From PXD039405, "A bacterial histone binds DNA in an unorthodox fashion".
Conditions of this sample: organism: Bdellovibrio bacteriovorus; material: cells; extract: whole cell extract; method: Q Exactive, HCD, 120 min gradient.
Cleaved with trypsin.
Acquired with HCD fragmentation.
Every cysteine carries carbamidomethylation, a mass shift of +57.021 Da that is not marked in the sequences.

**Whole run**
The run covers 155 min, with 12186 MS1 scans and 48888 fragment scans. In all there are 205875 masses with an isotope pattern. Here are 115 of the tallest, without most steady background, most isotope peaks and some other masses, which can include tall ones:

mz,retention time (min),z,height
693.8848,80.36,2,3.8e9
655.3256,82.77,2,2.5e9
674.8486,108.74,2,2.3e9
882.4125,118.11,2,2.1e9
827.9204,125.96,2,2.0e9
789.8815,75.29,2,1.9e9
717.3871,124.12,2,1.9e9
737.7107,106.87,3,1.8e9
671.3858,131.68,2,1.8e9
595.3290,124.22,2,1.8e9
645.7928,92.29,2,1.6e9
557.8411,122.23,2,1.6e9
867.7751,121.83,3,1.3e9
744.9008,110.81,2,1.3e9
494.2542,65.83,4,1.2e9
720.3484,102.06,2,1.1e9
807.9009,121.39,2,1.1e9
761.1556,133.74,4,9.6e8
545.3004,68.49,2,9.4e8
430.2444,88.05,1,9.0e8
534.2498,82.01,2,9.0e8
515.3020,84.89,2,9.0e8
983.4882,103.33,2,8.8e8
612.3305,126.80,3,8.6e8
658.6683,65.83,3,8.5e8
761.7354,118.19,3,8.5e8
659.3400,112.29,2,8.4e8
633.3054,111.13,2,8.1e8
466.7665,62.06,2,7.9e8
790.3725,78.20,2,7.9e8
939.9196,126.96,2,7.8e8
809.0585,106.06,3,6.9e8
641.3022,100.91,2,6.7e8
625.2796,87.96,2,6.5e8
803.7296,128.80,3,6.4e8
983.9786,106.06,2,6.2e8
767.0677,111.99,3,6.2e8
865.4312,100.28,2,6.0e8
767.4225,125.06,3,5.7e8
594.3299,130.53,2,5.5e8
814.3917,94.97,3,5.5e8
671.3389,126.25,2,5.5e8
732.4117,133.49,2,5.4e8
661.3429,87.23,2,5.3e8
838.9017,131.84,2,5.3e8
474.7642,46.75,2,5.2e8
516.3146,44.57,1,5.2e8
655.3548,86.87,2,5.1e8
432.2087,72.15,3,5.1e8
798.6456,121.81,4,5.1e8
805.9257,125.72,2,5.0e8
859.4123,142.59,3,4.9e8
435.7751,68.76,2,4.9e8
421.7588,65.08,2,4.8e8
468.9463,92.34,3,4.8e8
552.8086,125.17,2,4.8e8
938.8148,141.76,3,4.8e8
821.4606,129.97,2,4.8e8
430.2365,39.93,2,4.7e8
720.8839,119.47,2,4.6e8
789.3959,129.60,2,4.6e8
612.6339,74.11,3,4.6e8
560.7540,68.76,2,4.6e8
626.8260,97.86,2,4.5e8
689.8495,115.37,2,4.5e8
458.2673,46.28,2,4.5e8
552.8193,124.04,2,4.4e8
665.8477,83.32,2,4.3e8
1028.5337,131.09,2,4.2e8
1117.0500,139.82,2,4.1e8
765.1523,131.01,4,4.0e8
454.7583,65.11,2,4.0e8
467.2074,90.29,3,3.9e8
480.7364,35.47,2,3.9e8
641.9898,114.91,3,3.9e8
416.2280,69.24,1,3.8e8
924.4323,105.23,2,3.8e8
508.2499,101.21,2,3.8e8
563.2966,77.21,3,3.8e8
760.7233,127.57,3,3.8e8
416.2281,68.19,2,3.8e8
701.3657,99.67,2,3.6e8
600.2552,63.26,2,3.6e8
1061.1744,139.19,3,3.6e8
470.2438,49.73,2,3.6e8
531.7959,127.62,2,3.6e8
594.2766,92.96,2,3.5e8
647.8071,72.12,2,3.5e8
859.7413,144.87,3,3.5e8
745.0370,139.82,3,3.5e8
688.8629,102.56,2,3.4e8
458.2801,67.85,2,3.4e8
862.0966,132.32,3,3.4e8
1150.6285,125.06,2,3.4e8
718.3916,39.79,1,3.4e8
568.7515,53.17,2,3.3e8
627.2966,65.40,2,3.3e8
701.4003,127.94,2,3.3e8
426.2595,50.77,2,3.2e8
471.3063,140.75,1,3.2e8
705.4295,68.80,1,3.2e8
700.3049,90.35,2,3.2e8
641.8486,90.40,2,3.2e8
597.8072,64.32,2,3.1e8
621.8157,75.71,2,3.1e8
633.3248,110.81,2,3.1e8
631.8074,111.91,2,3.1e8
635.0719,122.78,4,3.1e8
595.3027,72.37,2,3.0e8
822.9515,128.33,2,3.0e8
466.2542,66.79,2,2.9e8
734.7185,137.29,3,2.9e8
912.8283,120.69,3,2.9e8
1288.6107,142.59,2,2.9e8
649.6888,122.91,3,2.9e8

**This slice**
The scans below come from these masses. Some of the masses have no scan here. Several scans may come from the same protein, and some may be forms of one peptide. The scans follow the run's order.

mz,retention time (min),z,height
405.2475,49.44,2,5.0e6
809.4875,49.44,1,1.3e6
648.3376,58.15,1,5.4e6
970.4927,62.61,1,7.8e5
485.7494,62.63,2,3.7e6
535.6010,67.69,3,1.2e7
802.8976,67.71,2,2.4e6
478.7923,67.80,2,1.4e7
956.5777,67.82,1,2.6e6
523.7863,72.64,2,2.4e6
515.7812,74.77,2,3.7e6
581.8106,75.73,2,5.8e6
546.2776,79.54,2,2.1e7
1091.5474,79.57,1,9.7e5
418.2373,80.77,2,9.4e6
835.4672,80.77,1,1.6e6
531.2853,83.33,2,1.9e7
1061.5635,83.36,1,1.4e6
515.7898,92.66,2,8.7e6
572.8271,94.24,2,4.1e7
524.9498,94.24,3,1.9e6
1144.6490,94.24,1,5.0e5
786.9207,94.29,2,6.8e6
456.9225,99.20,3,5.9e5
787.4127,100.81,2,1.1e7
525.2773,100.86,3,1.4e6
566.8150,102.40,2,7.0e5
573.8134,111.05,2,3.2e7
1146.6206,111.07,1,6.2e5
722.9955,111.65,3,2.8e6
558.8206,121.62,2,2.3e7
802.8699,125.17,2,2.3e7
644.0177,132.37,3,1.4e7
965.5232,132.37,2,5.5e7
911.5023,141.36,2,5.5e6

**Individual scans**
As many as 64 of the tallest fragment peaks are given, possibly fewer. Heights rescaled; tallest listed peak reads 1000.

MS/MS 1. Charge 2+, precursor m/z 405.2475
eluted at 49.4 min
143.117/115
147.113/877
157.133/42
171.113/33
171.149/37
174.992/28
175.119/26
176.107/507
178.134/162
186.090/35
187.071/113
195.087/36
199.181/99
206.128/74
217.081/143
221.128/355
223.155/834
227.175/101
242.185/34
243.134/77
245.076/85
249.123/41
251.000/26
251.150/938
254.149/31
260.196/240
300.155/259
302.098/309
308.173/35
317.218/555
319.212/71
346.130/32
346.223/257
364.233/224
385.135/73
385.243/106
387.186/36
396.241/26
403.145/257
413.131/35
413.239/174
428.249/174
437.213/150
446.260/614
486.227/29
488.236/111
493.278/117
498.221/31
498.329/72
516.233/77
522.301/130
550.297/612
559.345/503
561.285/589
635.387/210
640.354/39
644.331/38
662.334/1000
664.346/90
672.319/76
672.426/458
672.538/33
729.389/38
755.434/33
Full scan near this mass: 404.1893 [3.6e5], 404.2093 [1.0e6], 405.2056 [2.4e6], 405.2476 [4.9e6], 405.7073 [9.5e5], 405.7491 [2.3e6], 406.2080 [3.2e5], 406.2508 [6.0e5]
Assignment: HILEGLK (highly likely) / HLIEGIK (less likely)
Leucine and isoleucine cannot be told apart here.
Peaks accounted for (top candidate): 143.117 = internal GL-28; 147.113 = y1; 171.113 = internal GL; 187.071 = internal EG; 199.181 = internal IL-28; 223.155 = a2; 227.175 = internal IL; 242.185 = y2-18; 243.134 = internal LE; 251.150 = b2; 260.196 = y2; 300.155 = internal LEG; 317.218 = y3; 346.223 = b3-18; 364.233 = b3; 396.241 = prec-18^2; 413.239 = internal ILEG; 428.249 = y4-18; 446.260 = y4; 493.278 = b4; 522.301 = a5; 550.297 = b5; 559.345 = y5; 672.426 = y6

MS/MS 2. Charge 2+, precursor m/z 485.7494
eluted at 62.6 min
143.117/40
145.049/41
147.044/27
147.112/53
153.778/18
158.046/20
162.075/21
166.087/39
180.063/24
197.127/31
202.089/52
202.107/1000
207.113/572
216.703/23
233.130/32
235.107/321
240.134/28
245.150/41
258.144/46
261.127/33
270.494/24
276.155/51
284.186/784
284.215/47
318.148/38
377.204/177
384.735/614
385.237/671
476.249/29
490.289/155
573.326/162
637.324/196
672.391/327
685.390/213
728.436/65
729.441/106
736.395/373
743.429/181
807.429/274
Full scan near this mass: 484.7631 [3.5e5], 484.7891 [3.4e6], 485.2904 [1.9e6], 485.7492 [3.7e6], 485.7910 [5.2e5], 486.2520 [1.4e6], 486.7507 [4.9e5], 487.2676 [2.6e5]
Assignment: YAVM(ox)LTEK (almost certain)
Peaks accounted for: 147.112 = y1; 207.113 = a2; 235.107 = b2; 258.144 = y2-18; 276.155 = y2; 318.148 = internal AVM(ox); 377.204 = y3; 490.289 = y4; 573.326 = y5-64; 637.324 = y5; 672.391 = y6-64; 736.395 = y6; 743.429 = y7-64; 807.429 = y7

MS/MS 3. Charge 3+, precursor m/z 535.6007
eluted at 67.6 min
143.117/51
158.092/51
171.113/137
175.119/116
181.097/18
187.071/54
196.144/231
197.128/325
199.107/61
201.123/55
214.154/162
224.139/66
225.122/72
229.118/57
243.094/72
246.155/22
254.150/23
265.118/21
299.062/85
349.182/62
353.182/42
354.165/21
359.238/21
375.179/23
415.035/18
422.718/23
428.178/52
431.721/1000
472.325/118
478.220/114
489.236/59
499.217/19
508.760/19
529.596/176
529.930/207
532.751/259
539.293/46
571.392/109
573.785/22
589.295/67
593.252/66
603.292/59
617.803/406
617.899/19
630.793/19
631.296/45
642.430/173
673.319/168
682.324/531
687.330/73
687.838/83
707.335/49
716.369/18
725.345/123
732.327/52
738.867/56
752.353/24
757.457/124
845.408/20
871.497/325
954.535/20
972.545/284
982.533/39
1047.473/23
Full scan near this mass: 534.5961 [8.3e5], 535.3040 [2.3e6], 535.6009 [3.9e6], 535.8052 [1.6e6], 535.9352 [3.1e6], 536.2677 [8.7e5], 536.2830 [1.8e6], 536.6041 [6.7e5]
Assignment: QIEGISDIRDESSR (almost certain)
Peaks accounted for: 143.117 = internal GI-28; 158.092 = y1-17; 171.113 = internal GI; 175.119 = y1; 187.071 = internal EG; 201.123 = internal IS; 214.154 = a2; 224.139 = b2-18; 225.122 = b2-17; 229.118 = internal DI; 349.182 = y3; 353.182 = b3-18; 354.165 = b3-17; 375.179 = y6^2; 422.718 = y7-18^2; 431.721 = y7^2; 478.220 = y4; 489.236 = y8^2; 529.596 = prec-18^3; 529.930 = prec-18^3 iso1; 532.751 = y9^2; 589.295 = y10^2; 593.252 = y5; 617.803 = y11^2; 673.319 = y12-18^2; 682.324 = y12^2; 725.345 = b7-18; 732.327 = y6-17; 738.867 = y13^2; 845.408 = y7-17; 1047.473 = y9-17

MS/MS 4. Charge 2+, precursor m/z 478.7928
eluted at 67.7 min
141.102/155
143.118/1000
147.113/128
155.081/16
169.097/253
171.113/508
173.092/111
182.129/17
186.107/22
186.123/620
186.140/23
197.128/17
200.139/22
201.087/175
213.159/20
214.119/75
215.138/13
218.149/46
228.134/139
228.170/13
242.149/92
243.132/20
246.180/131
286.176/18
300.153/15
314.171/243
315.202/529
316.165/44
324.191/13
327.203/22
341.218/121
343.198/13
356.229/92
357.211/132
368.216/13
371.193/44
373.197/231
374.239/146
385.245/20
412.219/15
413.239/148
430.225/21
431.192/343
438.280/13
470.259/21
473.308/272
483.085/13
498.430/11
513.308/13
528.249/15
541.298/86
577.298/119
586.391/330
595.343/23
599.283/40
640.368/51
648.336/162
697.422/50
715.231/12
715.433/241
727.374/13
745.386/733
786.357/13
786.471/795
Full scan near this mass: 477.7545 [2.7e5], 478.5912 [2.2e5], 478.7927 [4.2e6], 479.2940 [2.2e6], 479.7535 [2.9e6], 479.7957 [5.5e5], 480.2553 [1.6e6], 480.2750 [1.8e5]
Assignment: AVAEIVQVK (almost certain)
Peaks accounted for: 143.118 = a2; 147.113 = y1; 171.113 = b2; 173.092 = internal AE-28; 200.139 = internal VQ-28; 201.087 = internal AE; 213.159 = internal IV; 215.138 = internal EI-28; 228.134 = internal VQ; 228.170 = y2-18; 242.149 = b3; 243.132 = internal EI; 246.180 = y2; 300.153 = internal VAE; 314.171 = internal AEI; 327.203 = internal VQV; 341.218 = internal IVQ; 343.198 = a4; 356.229 = y3-18; 357.211 = y3-17; 371.193 = b4; 374.239 = y3; 413.239 = internal VAEI; 470.259 = internal EIVQ; 473.308 = y4; 586.391 = y5; 697.422 = y6-18; 715.433 = y6; 786.471 = y7
Likely co-fragmented peptide: NVPAFDPAK [z=2] - 214.119 = b2; 218.149 = y2; 315.202 = y3; 577.298 = y5; 648.336 = y6; 745.386 = y7

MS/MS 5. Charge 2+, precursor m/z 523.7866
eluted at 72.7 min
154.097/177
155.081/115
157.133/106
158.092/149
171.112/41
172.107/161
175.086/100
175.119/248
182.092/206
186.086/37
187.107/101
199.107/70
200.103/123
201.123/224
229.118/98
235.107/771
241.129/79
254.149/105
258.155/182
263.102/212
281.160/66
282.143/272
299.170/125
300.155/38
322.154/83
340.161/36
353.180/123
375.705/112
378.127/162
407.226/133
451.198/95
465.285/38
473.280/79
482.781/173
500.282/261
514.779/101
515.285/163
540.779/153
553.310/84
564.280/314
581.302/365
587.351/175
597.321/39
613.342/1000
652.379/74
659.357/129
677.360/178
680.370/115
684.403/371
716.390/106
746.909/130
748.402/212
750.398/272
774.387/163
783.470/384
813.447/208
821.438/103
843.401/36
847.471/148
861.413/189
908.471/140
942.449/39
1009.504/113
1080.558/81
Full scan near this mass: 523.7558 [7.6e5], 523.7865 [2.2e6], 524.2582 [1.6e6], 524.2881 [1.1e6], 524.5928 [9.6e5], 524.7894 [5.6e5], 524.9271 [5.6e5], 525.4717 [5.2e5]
Assignment: QAVAILEM(ox)R (almost certain)
Peaks accounted for: 158.092 = y1-17; 172.107 = a2; 175.119 = y1; 182.092 = b2-18; 200.103 = b2; 258.155 = y2-64; 281.160 = b3-18; 282.143 = b3-17; 299.170 = b3; 322.154 = y2; 353.180 = b4-17; 451.198 = y3; 465.285 = b5-18; 500.282 = y4-64; 514.779 = prec-18^2; 564.280 = y4; 659.357 = y5-18; 677.360 = y5; 684.403 = y6-64; 748.402 = y6; 783.470 = y7-64; 847.471 = y7

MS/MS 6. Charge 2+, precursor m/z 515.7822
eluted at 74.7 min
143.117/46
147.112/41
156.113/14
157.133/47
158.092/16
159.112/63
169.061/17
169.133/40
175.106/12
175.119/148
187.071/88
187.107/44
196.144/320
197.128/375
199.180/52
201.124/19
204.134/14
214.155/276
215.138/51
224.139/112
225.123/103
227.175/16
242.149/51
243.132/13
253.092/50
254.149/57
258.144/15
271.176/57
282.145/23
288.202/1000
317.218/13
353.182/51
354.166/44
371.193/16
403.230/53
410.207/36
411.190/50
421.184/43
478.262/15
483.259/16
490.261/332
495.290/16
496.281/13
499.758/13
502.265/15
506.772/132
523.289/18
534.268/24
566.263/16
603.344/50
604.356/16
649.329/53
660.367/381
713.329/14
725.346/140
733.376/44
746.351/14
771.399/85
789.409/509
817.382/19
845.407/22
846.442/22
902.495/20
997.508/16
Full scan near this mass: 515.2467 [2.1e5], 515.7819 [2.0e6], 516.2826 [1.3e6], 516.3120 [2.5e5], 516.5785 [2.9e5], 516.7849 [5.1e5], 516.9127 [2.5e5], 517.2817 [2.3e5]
Assignment: QIEGISDIR (almost certain)
Peaks accounted for: 158.092 = y1-17; 169.061 = internal EG-18; 175.119 = y1; 187.071 = internal EG; 201.124 = internal IS; 214.155 = a2; 215.138 = internal IE-28; 224.139 = b2-18; 225.123 = b2-17; 242.149 = b2; 243.132 = internal IE; 258.144 = internal GIS; 271.176 = y2-17; 288.202 = y2; 353.182 = b3-18; 354.166 = b3-17; 371.193 = b3; 403.230 = y3; 410.207 = b4-18; 411.190 = b4-17; 490.261 = y4; 506.772 = prec-18^2; 523.289 = b5-18; 603.344 = y5; 660.367 = y6; 725.346 = b7-18; 771.399 = y7-18; 789.409 = y7; 902.495 = y8

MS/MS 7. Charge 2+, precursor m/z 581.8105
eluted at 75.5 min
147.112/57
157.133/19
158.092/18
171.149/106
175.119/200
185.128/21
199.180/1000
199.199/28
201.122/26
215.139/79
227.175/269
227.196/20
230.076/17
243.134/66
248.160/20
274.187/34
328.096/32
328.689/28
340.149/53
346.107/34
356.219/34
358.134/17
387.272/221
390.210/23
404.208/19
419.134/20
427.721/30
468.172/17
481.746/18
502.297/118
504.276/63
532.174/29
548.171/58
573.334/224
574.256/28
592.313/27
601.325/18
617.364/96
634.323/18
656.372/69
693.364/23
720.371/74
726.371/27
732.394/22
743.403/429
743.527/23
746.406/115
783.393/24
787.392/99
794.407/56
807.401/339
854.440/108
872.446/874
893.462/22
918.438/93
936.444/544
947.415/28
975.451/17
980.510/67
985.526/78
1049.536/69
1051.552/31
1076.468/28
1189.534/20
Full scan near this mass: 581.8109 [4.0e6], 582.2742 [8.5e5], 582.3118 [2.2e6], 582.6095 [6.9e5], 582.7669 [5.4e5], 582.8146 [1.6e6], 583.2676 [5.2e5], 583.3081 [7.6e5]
Assignment: LIESM(ox)ADLVR (almost certain)
Peaks accounted for: 158.092 = y1-17; 175.119 = y1; 199.180 = a2; 215.139 = internal IE-28; 227.175 = b2; 243.134 = internal IE; 274.187 = y2; 356.219 = b3; 387.272 = y3; 404.208 = y7^2; 502.297 = y4; 573.334 = y5; 656.372 = y6-64; 720.371 = y6; 743.403 = y7-64; 807.401 = y7; 872.446 = y8-64; 918.438 = y8-18; 936.444 = y8; 985.526 = y9-64; 1049.536 = y9

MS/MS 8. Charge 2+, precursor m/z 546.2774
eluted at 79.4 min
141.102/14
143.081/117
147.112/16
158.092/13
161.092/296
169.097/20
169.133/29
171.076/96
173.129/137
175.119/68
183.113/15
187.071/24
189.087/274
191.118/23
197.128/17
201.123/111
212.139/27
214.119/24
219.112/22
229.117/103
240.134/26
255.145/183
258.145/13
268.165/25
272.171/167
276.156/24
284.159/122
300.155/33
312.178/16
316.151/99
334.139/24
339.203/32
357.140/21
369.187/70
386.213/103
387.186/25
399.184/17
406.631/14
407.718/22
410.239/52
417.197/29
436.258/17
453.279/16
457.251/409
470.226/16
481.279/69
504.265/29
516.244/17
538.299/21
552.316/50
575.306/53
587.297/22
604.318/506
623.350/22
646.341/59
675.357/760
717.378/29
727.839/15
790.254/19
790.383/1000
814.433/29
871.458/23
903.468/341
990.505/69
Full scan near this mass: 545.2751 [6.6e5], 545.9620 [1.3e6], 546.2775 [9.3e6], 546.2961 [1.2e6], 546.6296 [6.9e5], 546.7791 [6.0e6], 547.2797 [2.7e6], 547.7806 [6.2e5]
Assignment: TSLDAFANPR (almost certain)
Peaks accounted for: 158.092 = y1-17; 161.092 = a2; 171.076 = b2-18; 173.129 = internal SL-28; 175.119 = y1; 183.113 = internal SL-18; 187.071 = internal DA; 189.087 = b2; 191.118 = internal AF-28; 201.123 = internal SL; 219.112 = internal AF; 229.117 = internal LD; 255.145 = y2-17; 272.171 = y2; 284.159 = b3-18; 300.155 = internal LDA; 316.151 = internal SLD; 334.139 = internal DAF; 369.187 = y3-17; 386.213 = y3; 387.186 = y7-17^2; 399.184 = b4-18; 417.197 = b4; 457.251 = y4; 470.226 = b5-18; 587.297 = y5-17; 604.318 = y5; 675.357 = y6; 790.383 = y7; 903.468 = y8; 990.505 = y9

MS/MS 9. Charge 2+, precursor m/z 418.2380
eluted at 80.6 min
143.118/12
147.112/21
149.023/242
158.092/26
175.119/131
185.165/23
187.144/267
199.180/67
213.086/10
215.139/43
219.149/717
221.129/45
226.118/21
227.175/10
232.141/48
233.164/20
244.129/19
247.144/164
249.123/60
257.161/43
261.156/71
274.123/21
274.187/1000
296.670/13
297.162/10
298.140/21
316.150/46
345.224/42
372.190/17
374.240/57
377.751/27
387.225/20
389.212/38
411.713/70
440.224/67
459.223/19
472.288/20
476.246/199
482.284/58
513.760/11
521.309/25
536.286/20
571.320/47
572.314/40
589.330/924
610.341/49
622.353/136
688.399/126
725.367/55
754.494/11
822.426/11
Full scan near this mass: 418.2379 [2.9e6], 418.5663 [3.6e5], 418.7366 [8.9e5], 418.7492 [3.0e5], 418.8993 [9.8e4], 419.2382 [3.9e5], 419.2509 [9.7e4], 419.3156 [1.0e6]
Assignment: FVLSDVR (almost certain)
Peaks accounted for: 158.092 = y1-17; 175.119 = y1; 219.149 = a2; 247.144 = b2; 257.161 = y2-17; 274.187 = y2; 298.140 = internal LSD-18; 316.150 = internal LSD; 372.190 = y3-17; 389.212 = y3; 459.223 = y4-17; 476.246 = y4; 571.320 = y5-18; 589.330 = y5; 688.399 = y6

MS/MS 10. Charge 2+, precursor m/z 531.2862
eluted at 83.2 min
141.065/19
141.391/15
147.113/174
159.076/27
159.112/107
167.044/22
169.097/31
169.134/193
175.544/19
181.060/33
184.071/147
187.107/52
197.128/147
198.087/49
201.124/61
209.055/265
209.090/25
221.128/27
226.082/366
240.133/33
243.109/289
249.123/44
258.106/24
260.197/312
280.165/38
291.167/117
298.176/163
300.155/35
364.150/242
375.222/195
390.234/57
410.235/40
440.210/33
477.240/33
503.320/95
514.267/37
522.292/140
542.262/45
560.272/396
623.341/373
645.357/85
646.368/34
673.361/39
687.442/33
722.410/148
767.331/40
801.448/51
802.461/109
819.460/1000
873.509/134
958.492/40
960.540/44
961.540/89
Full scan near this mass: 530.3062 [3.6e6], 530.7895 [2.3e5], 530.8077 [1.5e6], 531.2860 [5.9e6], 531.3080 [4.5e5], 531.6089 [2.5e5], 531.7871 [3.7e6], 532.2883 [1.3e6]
Assignment: NQPVTFDLK (almost certain)
Peaks accounted for: 147.113 = y1; 169.134 = internal PV-28; 197.128 = internal PV; 201.124 = internal VT; 221.128 = internal TF-28; 226.082 = b2-17; 243.109 = b2; 249.123 = internal TF; 260.197 = y2; 280.165 = internal PVT-18; 298.176 = internal PVT; 364.150 = internal TFD; 375.222 = y3; 410.235 = y7^2; 522.292 = y4; 560.272 = internal PVTFD; 623.341 = y5; 722.410 = y6; 801.448 = y7-18; 819.460 = y7
Likely co-fragmented peptide: VSADALLVSGK [z=2] - 187.107 = b2; 291.167 = y3; 390.234 = y4; 503.320 = y5; 687.442 = y7; 802.461 = y8; 873.509 = y9; 960.540 = y10

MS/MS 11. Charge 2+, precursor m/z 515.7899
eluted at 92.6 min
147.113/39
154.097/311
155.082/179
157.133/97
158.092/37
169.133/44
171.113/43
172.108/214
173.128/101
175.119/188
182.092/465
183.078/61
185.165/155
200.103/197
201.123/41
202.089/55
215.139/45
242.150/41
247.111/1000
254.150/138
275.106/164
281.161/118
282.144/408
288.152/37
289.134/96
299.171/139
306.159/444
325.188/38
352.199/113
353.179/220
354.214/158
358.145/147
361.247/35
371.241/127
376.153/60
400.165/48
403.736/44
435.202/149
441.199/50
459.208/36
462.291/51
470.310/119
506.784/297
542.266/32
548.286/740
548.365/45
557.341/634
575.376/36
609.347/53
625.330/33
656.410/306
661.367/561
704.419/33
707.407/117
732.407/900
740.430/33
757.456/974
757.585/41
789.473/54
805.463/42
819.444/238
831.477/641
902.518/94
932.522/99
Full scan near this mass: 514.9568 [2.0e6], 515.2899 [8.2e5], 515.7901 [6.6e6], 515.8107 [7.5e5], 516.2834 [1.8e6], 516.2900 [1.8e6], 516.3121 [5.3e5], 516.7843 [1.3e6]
Against scan 5, this peptide measures about 15.99 Da lighter. The peaks in common include scan 5's b2, b3 and y1. Moved by the same mass: scan 5's y2 to 306.159, y3 to 435.202, y4 to 548.286, y5 to 661.367, y6 to 732.407.
Assignment: QAVAILEMR (almost certain)
Peaks accounted for: 158.092 = y1-17; 171.113 = internal AV; 172.108 = a2; 175.119 = y1; 182.092 = b2-18; 183.078 = b2-17; 200.103 = b2; 242.150 = internal AVA; 281.161 = b3-18; 282.144 = b3-17; 289.134 = y2-17; 299.171 = b3; 306.159 = y2; 352.199 = b4-18; 353.179 = b4-17; 435.202 = y3; 506.784 = prec-18^2; 548.286 = y4; 661.367 = y5; 707.407 = b7-18; 732.407 = y6; 831.477 = y7; 902.518 = y8

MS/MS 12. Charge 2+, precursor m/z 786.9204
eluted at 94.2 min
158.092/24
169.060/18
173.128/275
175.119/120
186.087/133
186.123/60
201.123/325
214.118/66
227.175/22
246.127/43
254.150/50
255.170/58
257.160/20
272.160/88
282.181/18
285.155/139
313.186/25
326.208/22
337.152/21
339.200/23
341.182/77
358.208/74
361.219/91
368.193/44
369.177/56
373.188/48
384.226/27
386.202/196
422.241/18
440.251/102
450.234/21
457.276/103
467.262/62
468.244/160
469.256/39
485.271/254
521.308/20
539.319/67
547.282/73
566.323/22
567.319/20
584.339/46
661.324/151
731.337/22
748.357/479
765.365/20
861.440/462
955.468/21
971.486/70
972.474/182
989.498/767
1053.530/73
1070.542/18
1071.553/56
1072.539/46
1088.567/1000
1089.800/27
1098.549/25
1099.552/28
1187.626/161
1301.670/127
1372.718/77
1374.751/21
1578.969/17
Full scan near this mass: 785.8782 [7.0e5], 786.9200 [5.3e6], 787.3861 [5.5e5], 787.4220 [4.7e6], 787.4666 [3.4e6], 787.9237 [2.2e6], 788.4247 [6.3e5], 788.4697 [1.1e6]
Assignment: SLANVVQLSNGESVR (almost certain)
Peaks accounted for: 158.092 = y1-17; 173.128 = a2; 175.119 = y1; 186.087 = internal AN; 186.123 = internal NV-28; 201.123 = b2; 214.118 = internal NV; 254.150 = b3-18; 257.160 = y2-17; 272.160 = b3; 285.155 = internal ANV; 313.186 = internal NVV; 358.208 = a4; 361.219 = y3; 368.193 = b4-18; 369.177 = b4-17; 384.226 = internal ANVV; 386.202 = b4; 457.276 = a5; 467.262 = b5-18; 468.244 = b5-17; 485.271 = b5; 547.282 = y5; 566.323 = b6-18; 584.339 = b6; 661.324 = y6; 731.337 = y7-17; 748.357 = y7; 861.440 = y8; 971.486 = y9-18; 972.474 = y9-17; 989.498 = y9; 1088.567 = y10; 1187.626 = y11; 1301.670 = y12; 1372.718 = y13

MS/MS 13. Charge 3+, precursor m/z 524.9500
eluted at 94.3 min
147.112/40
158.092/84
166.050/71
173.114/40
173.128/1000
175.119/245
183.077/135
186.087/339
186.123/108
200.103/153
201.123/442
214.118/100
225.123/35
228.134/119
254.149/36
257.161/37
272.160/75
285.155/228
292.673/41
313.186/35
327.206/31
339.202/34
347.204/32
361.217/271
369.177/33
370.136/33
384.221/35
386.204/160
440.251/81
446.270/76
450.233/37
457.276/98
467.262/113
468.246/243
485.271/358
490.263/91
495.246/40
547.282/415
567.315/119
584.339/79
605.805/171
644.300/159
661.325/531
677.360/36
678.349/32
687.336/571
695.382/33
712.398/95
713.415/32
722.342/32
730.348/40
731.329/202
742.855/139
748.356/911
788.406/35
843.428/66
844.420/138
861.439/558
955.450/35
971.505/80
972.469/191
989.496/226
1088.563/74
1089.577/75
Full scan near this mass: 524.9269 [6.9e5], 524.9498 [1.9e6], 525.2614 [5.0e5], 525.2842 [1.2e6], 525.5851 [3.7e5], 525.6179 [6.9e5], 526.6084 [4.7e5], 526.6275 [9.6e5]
Same neutral mass as scan 12, in a different charge state and at about the same time. The peaks in common include scan 12's y1, y3, y5, y6, y7, y8, y9 and y10.
Assignment: SLANVVQLSNGESVR (almost certain)
Peaks accounted for: 158.092 = y1-17; 173.128 = a2; 175.119 = y1; 186.087 = internal AN; 186.123 = internal NV-28; 201.123 = b2; 214.118 = internal NV; 228.134 = internal VQ; 254.149 = b3-18; 257.161 = y2-17; 272.160 = b3; 285.155 = internal ANV; 313.186 = internal NVV; 361.217 = y3; 369.177 = b4-17; 384.221 = internal ANVV; 386.204 = b4; 457.276 = a5; 467.262 = b5-18; 468.246 = b5-17; 485.271 = b5; 490.263 = y4; 547.282 = y5; 567.315 = b6-17; 584.339 = b6; 644.300 = y6-17; 661.325 = y6; 678.349 = y13-17^2; 712.398 = b7; 730.348 = y7-18; 731.329 = y7-17; 748.356 = y7; 843.428 = y8-18; 844.420 = y8-17; 861.439 = y8; 972.469 = y9-17; 989.496 = y9; 1088.563 = y10

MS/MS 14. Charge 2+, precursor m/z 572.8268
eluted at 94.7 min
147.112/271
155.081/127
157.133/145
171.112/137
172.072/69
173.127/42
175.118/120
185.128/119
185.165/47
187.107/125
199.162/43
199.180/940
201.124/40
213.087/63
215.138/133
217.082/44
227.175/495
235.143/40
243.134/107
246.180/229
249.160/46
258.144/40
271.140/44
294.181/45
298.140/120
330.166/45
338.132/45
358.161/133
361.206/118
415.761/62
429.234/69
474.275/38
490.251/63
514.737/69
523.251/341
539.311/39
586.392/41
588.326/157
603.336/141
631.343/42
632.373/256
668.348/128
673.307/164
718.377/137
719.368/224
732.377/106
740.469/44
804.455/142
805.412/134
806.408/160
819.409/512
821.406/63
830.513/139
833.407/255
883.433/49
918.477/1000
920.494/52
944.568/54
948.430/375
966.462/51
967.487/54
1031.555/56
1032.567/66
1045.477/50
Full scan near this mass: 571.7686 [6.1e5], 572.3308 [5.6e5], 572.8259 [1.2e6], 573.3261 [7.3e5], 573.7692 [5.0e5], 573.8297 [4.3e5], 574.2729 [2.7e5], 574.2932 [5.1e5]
Assignment: IIVSELEDVK (almost certain)
Peaks accounted for: 147.112 = y1; 187.107 = internal VS; 199.180 = a2; 215.138 = internal EL-28; 217.082 = internal SE; 227.175 = b2; 243.134 = internal EL; 246.180 = y2; 330.166 = internal SEL; 358.161 = internal LED; 361.206 = y3; 429.234 = internal IVSE; 490.251 = y4; 603.336 = y5; 732.377 = y6; 819.409 = y7; 918.477 = y8; 1031.555 = y9; 1032.567 = y9 iso1
Likely co-fragmented peptide: TPDNMNWLR [z=2] - 175.118 = y1; 588.326 = y4; 719.368 = y5; 833.407 = y6; 948.430 = y7

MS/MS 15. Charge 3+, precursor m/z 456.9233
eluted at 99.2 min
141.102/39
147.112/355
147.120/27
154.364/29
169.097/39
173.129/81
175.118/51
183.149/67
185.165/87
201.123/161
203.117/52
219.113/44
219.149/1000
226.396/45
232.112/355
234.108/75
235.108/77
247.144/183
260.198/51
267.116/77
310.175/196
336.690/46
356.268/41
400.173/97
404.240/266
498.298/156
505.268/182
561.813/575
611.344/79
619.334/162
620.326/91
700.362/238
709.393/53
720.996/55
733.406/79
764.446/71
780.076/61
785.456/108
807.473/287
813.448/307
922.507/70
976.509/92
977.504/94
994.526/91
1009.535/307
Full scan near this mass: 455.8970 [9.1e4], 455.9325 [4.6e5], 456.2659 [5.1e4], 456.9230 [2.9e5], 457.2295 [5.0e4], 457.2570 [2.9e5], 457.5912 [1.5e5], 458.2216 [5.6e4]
Compared with scan 9, the neutral mass is about 533.29 Da heavier. Shared peaks include that scan's b2. Moved by the same mass: scan 9's y2 to 807.473 (y6 here), y3 to 922.507 (y7 here), y4 to 1009.535 (y8 here).
Assignment: FVLSDVREIYK (almost certain)
Peaks accounted for: 147.112 = y1; 173.129 = internal LS-28; 201.123 = internal LS; 219.149 = a2; 247.144 = b2; 310.175 = y2; 404.240 = y6^2; 505.268 = y8^2; 561.813 = y9^2; 611.344 = y10^2; 807.473 = y6; 922.507 = y7; 1009.535 = y8

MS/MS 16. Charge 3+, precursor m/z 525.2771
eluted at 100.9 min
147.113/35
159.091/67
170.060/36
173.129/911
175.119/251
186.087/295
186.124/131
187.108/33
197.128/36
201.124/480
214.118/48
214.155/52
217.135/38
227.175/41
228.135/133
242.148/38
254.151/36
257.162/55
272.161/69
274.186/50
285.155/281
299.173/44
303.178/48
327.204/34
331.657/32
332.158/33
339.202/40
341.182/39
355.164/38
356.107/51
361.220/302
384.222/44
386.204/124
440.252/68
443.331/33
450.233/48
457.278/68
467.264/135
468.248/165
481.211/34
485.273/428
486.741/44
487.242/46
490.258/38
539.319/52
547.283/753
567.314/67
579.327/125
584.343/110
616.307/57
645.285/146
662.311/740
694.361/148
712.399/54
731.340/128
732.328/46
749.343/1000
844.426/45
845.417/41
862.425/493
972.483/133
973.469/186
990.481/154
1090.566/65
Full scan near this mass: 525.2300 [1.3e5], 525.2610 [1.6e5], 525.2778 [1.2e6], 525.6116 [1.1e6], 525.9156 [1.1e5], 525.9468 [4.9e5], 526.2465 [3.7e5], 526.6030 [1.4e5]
Against scan 13, this peptide measures about 0.98 Da heavier. The peaks in common include scan 13's b4, b5, b6, b7, y1, y3, y4 and y5. Moved by the same mass: that scan's y6 to 662.311, y7 to 749.343, y8 to 862.425, y9 to 990.481.
Assignment: SLANVVQLSN(deam)GESVR (almost certain)
Peaks accounted for: 173.129 = a2; 175.119 = y1; 186.087 = internal AN; 186.124 = internal NV-28; 187.108 = internal SV; 201.124 = b2; 214.118 = internal NV; 214.155 = internal QL-28; 228.135 = internal VQ; 242.148 = internal QL; 254.151 = b3-18; 257.162 = y2-17; 272.161 = b3; 274.186 = y2; 285.155 = internal ANV; 299.173 = internal LAN; 327.204 = internal VVQ; 331.657 = y6^2; 361.220 = y3; 384.222 = internal ANVV; 386.204 = b4; 457.278 = a5; 467.264 = b5-18; 468.248 = b5-17; 485.273 = b5; 486.741 = y9-18^2; 487.242 = y9-18^2 iso1; 490.258 = y4; 547.283 = y5; 567.314 = b6-17; 584.343 = b6; 645.285 = y6-17; 662.311 = y6; 712.399 = b7; 731.340 = y7-18; 749.343 = y7; 862.425 = y8; 972.483 = y9-18; 973.469 = y9-17; 990.481 = y9

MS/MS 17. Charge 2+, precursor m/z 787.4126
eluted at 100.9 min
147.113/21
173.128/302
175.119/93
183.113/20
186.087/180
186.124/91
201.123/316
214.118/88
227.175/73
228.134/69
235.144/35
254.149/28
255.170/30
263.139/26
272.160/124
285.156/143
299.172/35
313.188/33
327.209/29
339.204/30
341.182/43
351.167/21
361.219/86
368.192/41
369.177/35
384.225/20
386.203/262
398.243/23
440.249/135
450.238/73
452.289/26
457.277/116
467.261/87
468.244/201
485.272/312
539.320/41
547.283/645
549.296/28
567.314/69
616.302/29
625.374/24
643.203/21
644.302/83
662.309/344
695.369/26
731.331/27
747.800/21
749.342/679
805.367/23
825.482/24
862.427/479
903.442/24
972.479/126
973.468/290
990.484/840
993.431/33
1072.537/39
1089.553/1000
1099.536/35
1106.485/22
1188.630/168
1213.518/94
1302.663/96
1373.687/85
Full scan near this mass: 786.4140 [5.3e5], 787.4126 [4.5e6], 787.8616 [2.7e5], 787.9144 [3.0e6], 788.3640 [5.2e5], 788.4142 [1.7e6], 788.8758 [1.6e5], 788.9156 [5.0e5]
The same neutral mass as scan 16, in a different charge state and at about the same time. The peaks in common include that scan's b5, y1, y3, y5, y6, y7, y8 and y9.
Assignment: SLANVVQLSN(deam)GESVR (almost certain)
Peaks accounted for: 173.128 = a2; 175.119 = y1; 183.113 = b2-18; 186.087 = internal AN; 186.124 = internal NV-28; 201.123 = b2; 214.118 = internal NV; 228.134 = internal VQ; 254.149 = b3-18; 272.160 = b3; 285.156 = internal ANV; 299.172 = internal LAN; 313.188 = internal NVV; 361.219 = y3; 368.192 = b4-18; 369.177 = b4-17; 384.225 = internal ANVV; 386.203 = b4; 398.243 = internal LANV; 457.277 = a5; 467.261 = b5-18; 468.244 = b5-17; 485.272 = b5; 547.283 = y5; 567.314 = b6-17; 644.302 = y6-18; 662.309 = y6; 695.369 = b7-17; 731.331 = y7-18; 749.342 = y7; 825.482 = b8; 862.427 = y8; 972.479 = y9-18; 990.484 = y9; 1089.553 = y10; 1188.630 = y11; 1302.663 = y12

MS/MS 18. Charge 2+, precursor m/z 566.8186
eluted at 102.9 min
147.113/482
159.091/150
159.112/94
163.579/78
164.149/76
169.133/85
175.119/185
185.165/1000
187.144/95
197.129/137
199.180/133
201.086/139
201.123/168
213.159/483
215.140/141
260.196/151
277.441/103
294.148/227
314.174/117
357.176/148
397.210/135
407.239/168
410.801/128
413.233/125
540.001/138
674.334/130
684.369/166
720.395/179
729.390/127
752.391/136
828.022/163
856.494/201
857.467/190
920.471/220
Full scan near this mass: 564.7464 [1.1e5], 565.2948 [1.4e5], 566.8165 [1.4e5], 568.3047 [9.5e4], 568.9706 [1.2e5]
Assignment: IVAELAELM(ox)K (almost certain)
Peaks accounted for: 147.113 = y1; 185.165 = a2; 201.086 = internal AE; 213.159 = b2; 294.148 = y2; 720.395 = y6; 920.471 = y8

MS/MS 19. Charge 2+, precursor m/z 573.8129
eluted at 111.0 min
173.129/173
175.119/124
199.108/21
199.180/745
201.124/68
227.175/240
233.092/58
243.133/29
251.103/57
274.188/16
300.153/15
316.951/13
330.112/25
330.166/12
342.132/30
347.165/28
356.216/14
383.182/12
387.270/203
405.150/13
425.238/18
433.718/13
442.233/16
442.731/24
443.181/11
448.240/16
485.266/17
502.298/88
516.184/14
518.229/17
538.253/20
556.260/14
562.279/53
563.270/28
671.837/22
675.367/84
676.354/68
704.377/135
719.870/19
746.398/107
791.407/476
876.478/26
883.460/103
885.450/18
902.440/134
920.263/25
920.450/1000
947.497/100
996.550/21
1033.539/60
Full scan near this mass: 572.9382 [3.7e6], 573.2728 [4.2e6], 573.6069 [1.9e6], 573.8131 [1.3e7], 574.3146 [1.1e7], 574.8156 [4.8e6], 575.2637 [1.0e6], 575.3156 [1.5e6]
Relative to scan 7, this peptide measures about 16.00 Da lighter. Shared peaks include that scan's b2, b3, y1, y2, y3 and y4. Moved by the same mass: scan 7's y6 to 704.377, y7 to 791.407, y8 to 920.450, y9 to 1033.539.
Assignment: LIESMADLVR (almost certain)
Peaks accounted for: 175.119 = y1; 199.180 = a2; 227.175 = b2; 243.133 = internal IE; 274.188 = y2; 300.153 = internal ADL; 330.166 = internal IES; 356.216 = b3; 387.270 = y3; 425.238 = b4-18; 485.266 = y4-17; 502.298 = y4; 704.377 = y6; 791.407 = y7; 902.440 = y8-18; 920.450 = y8; 1033.539 = y9

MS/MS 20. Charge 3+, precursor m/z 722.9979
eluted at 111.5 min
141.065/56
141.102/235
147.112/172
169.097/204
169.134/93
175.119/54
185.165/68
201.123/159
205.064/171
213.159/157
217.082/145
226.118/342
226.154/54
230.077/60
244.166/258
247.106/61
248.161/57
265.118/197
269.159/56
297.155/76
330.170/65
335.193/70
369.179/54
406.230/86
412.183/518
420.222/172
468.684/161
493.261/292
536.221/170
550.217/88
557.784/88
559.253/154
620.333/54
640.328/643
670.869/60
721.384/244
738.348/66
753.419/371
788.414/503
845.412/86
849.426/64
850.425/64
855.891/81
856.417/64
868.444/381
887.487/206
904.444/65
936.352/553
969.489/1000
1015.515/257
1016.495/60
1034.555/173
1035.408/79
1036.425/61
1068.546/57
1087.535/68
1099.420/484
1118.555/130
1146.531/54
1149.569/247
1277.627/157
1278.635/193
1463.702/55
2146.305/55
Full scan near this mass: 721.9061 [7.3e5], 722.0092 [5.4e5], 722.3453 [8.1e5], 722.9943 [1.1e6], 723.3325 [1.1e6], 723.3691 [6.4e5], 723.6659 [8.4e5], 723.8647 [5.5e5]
Assignment: GM(ox)ETKEEDYVTDLFSASTK (about even) / GM(ox)ETKEEDYVTDIFSASTK (about even)
Leucine and isoleucine cannot be told apart here.
Peaks accounted for (top candidate): 141.065 = b2-64; 147.112 = y1; 201.123 = internal VT; 205.064 = b2; 217.082 = internal TD; 248.161 = y2; 335.193 = y3; 406.230 = y4; 468.684 = b8^2; 493.261 = y5; 550.217 = b9^2; 640.328 = y6; 738.348 = y13^2; 753.419 = y7; 850.425 = y8-18; 868.444 = y8; 936.352 = b8; 969.489 = y9; 1068.546 = y10; 1099.420 = b9

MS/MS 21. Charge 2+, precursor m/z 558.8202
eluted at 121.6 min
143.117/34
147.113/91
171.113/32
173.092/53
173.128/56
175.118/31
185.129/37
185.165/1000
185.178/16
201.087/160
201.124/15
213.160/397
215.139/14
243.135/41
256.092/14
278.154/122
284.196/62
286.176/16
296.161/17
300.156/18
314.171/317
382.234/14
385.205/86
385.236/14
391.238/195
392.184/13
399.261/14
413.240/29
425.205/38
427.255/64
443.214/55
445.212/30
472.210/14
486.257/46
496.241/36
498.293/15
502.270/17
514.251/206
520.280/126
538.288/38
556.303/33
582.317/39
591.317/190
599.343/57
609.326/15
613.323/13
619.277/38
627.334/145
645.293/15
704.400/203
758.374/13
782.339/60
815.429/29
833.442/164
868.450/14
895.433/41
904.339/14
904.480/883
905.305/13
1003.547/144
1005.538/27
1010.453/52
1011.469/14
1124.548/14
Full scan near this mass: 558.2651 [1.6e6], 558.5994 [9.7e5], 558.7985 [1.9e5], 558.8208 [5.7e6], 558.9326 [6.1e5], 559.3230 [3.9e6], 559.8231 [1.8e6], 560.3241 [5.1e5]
Relative to scan 18, the neutral mass is about 16.00 Da lighter. The peaks in common include that scan's b2 and y1. Shifted by that mass: that scan's y2 to 278.154, y6 to 704.400, y8 to 904.480.
Assignment: IVAELAELMK (almost certain)
Peaks accounted for: 147.113 = y1; 173.092 = internal AE-28; 185.129 = internal LA; 185.165 = a2; 201.087 = internal AE; 213.160 = b2; 215.139 = internal EL-28; 243.135 = internal EL; 278.154 = y2; 284.196 = b3; 296.161 = y5^2; 300.156 = internal VAE; 314.171 = internal AEL; 385.205 = internal AELA; 391.238 = y3; 413.240 = b4; 427.255 = internal LAEL; 443.214 = internal ELAE; 445.212 = internal AELM; 502.270 = y4-18; 520.280 = y4; 591.317 = y5; 704.400 = y6; 815.429 = y7-18; 833.442 = y7; 904.480 = y8; 1003.547 = y9
Likely co-fragmented peptide: IGTDYLDIYFCHR [z=3] - 171.113 = b2; 175.118 = y1; 472.210 = y3; 619.277 = y4; 782.339 = y5; 1010.453 = y7

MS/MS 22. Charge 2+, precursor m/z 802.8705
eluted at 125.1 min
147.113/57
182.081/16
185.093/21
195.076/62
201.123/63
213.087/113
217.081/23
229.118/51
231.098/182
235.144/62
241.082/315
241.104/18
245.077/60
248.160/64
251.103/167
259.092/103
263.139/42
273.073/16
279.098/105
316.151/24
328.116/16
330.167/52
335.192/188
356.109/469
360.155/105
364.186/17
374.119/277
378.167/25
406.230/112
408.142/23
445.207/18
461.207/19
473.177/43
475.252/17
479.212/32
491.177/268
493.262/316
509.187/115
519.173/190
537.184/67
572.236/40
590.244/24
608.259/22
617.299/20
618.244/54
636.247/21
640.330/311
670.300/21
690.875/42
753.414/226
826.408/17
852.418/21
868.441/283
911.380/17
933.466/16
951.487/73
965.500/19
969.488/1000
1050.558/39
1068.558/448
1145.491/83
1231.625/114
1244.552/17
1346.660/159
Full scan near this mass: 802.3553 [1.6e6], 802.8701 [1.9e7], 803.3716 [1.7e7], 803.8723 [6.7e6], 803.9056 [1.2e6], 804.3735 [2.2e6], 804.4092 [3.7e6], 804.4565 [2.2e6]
Assignment: EEDYVTDLFSASTK (about even) / EEDYVTDIFSASTK (about even)
Leucine and isoleucine cannot be told apart here.
Peaks accounted for (top candidate): 147.113 = y1; 201.123 = internal VT; 217.081 = internal TD; 229.118 = internal DL; 231.098 = a2; 235.144 = internal YV-28; 241.082 = b2-18; 245.077 = internal ED; 248.160 = y2; 251.103 = internal DY-28; 259.092 = b2; 263.139 = internal YV; 279.098 = internal DY; 316.151 = internal VTD; 330.167 = internal TDL; 335.192 = y3; 356.109 = b3-18; 364.186 = internal YVT; 374.119 = b3; 378.167 = internal DYV; 406.230 = y4; 408.142 = internal EDY; 475.252 = y5-18; 479.212 = internal DYVT; 493.262 = y5; 509.187 = a4; 519.173 = b4-18; 537.184 = b4; 608.259 = a5; 618.244 = b5-18; 636.247 = b5; 640.330 = y6; 753.414 = y7; 868.441 = y8; 969.488 = y9; 1068.558 = y10; 1231.625 = y11

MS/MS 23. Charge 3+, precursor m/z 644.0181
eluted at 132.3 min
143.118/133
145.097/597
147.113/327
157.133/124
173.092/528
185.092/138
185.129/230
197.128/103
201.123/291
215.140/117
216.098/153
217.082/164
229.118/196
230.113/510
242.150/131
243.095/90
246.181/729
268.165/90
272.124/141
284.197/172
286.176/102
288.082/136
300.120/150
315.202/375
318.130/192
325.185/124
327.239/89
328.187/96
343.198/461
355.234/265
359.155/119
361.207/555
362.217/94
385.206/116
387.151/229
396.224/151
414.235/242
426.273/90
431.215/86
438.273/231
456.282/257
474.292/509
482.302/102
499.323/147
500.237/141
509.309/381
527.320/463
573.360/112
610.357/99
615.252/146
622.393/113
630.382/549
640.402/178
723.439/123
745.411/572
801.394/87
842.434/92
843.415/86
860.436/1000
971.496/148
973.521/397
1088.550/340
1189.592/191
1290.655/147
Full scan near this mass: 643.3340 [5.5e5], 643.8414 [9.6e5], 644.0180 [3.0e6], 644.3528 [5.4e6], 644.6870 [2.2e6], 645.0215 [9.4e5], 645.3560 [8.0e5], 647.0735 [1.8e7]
Assignment: TAGIIALTTDLDDGVIDVK (almost certain)
Peaks accounted for: 145.097 = a2; 147.113 = y1; 157.133 = internal IA-28; 173.092 = b2; 185.129 = internal IA; 197.128 = internal LT-18; 201.123 = internal DL-28; 215.140 = internal LT; 217.082 = internal TD; 229.118 = internal DL; 230.113 = b3; 242.150 = internal AGI; 246.181 = y2; 268.165 = internal ALT-18; 272.124 = internal DGV; 284.197 = internal GII; 286.176 = internal ALT; 288.082 = internal DDG; 300.120 = internal TTD-18; 315.202 = a4; 318.130 = internal TTD; 325.185 = b4-18; 328.187 = internal VID; 343.198 = b4; 355.234 = internal AGII; 361.207 = y3; 385.206 = internal DGVI; 387.151 = internal DDGV; 431.215 = internal LTTD; 438.273 = b5-18; 456.282 = b5; 474.292 = y4; 499.323 = a6; 509.309 = b6-18; 527.320 = b6; 573.360 = y5; 622.393 = b7-18; 630.382 = y6; 640.402 = b7; 723.439 = b8-18; 745.411 = y7; 842.434 = y8-18; 843.415 = y8-17; 860.436 = y8; 973.521 = y9; 1088.550 = y10; 1189.592 = y11; 1290.655 = y12

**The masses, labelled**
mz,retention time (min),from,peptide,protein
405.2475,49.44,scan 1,HILEGLK,gyrA
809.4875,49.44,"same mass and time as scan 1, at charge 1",HILEGLK,gyrA
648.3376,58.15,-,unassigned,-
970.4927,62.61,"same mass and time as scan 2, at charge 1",YAVM(ox)LTEK,gyrA
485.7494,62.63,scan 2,YAVM(ox)LTEK,gyrA
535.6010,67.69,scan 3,QIEGISDIRDESSR,gyrA
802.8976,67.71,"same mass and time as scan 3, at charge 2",QIEGISDIRDESSR,gyrA
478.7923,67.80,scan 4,AVAEIVQVK,gyrA
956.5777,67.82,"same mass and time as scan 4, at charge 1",AVAEIVQVK,gyrA
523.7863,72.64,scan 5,QAVAILEM(ox)R,gyrA
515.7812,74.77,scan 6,QIEGISDIR,gyrA
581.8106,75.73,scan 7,LIESM(ox)ADLVR,gyrA
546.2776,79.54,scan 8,TSLDAFANPR,gyrA
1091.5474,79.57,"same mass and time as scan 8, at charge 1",TSLDAFANPR,gyrA
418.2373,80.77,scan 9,FVLSDVR,gyrA
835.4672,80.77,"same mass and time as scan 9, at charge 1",FVLSDVR,gyrA
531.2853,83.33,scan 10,NQPVTFDLK,gyrA
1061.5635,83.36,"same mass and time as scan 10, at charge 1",NQPVTFDLK,gyrA
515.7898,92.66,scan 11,QAVAILEMR,gyrA
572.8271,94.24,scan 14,IIVSELEDVK,gyrA
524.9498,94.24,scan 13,SLANVVQLSNGESVR,gyrA
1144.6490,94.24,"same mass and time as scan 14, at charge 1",IIVSELEDVK,gyrA
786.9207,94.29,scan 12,SLANVVQLSNGESVR,gyrA
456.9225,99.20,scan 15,FVLSDVREIYK,gyrA
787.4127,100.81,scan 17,SLANVVQLSN(deam)GESVR,gyrA
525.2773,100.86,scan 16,SLANVVQLSN(deam)GESVR,gyrA
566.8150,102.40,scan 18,IVAELAELM(ox)K,gyrA
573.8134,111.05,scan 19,LIESMADLVR,gyrA
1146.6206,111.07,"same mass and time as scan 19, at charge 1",LIESMADLVR,gyrA
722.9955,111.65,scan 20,GM(ox)ETKEEDYVTDLFSASTK (I or L uncertain),gyrA
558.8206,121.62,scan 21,IVAELAELMK,gyrA
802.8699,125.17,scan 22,EEDYVTDLFSASTK (I or L uncertain),gyrA
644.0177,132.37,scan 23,TAGIIALTTDLDDGVIDVK,gyrA
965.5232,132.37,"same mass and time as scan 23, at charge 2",TAGIIALTTDLDDGVIDVK,gyrA
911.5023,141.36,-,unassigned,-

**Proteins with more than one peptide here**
- Scans 1, 2, 3, 4, 5, 6, 7, 8, 9, 10, 11, 12, 13, 14, 15, 16, 17, 18, 19, 20, 21, 22 and 23: 17 peptides of DNA gyrase subunit A (gyrA, Q6MRR7). These scans cover residues 246-254, 273-282, 285-298, 341-349, 379-385, 421-429, 441-450, 457-477, 536-554, 585-599, 612-619 and 625-653 of its 827 residues.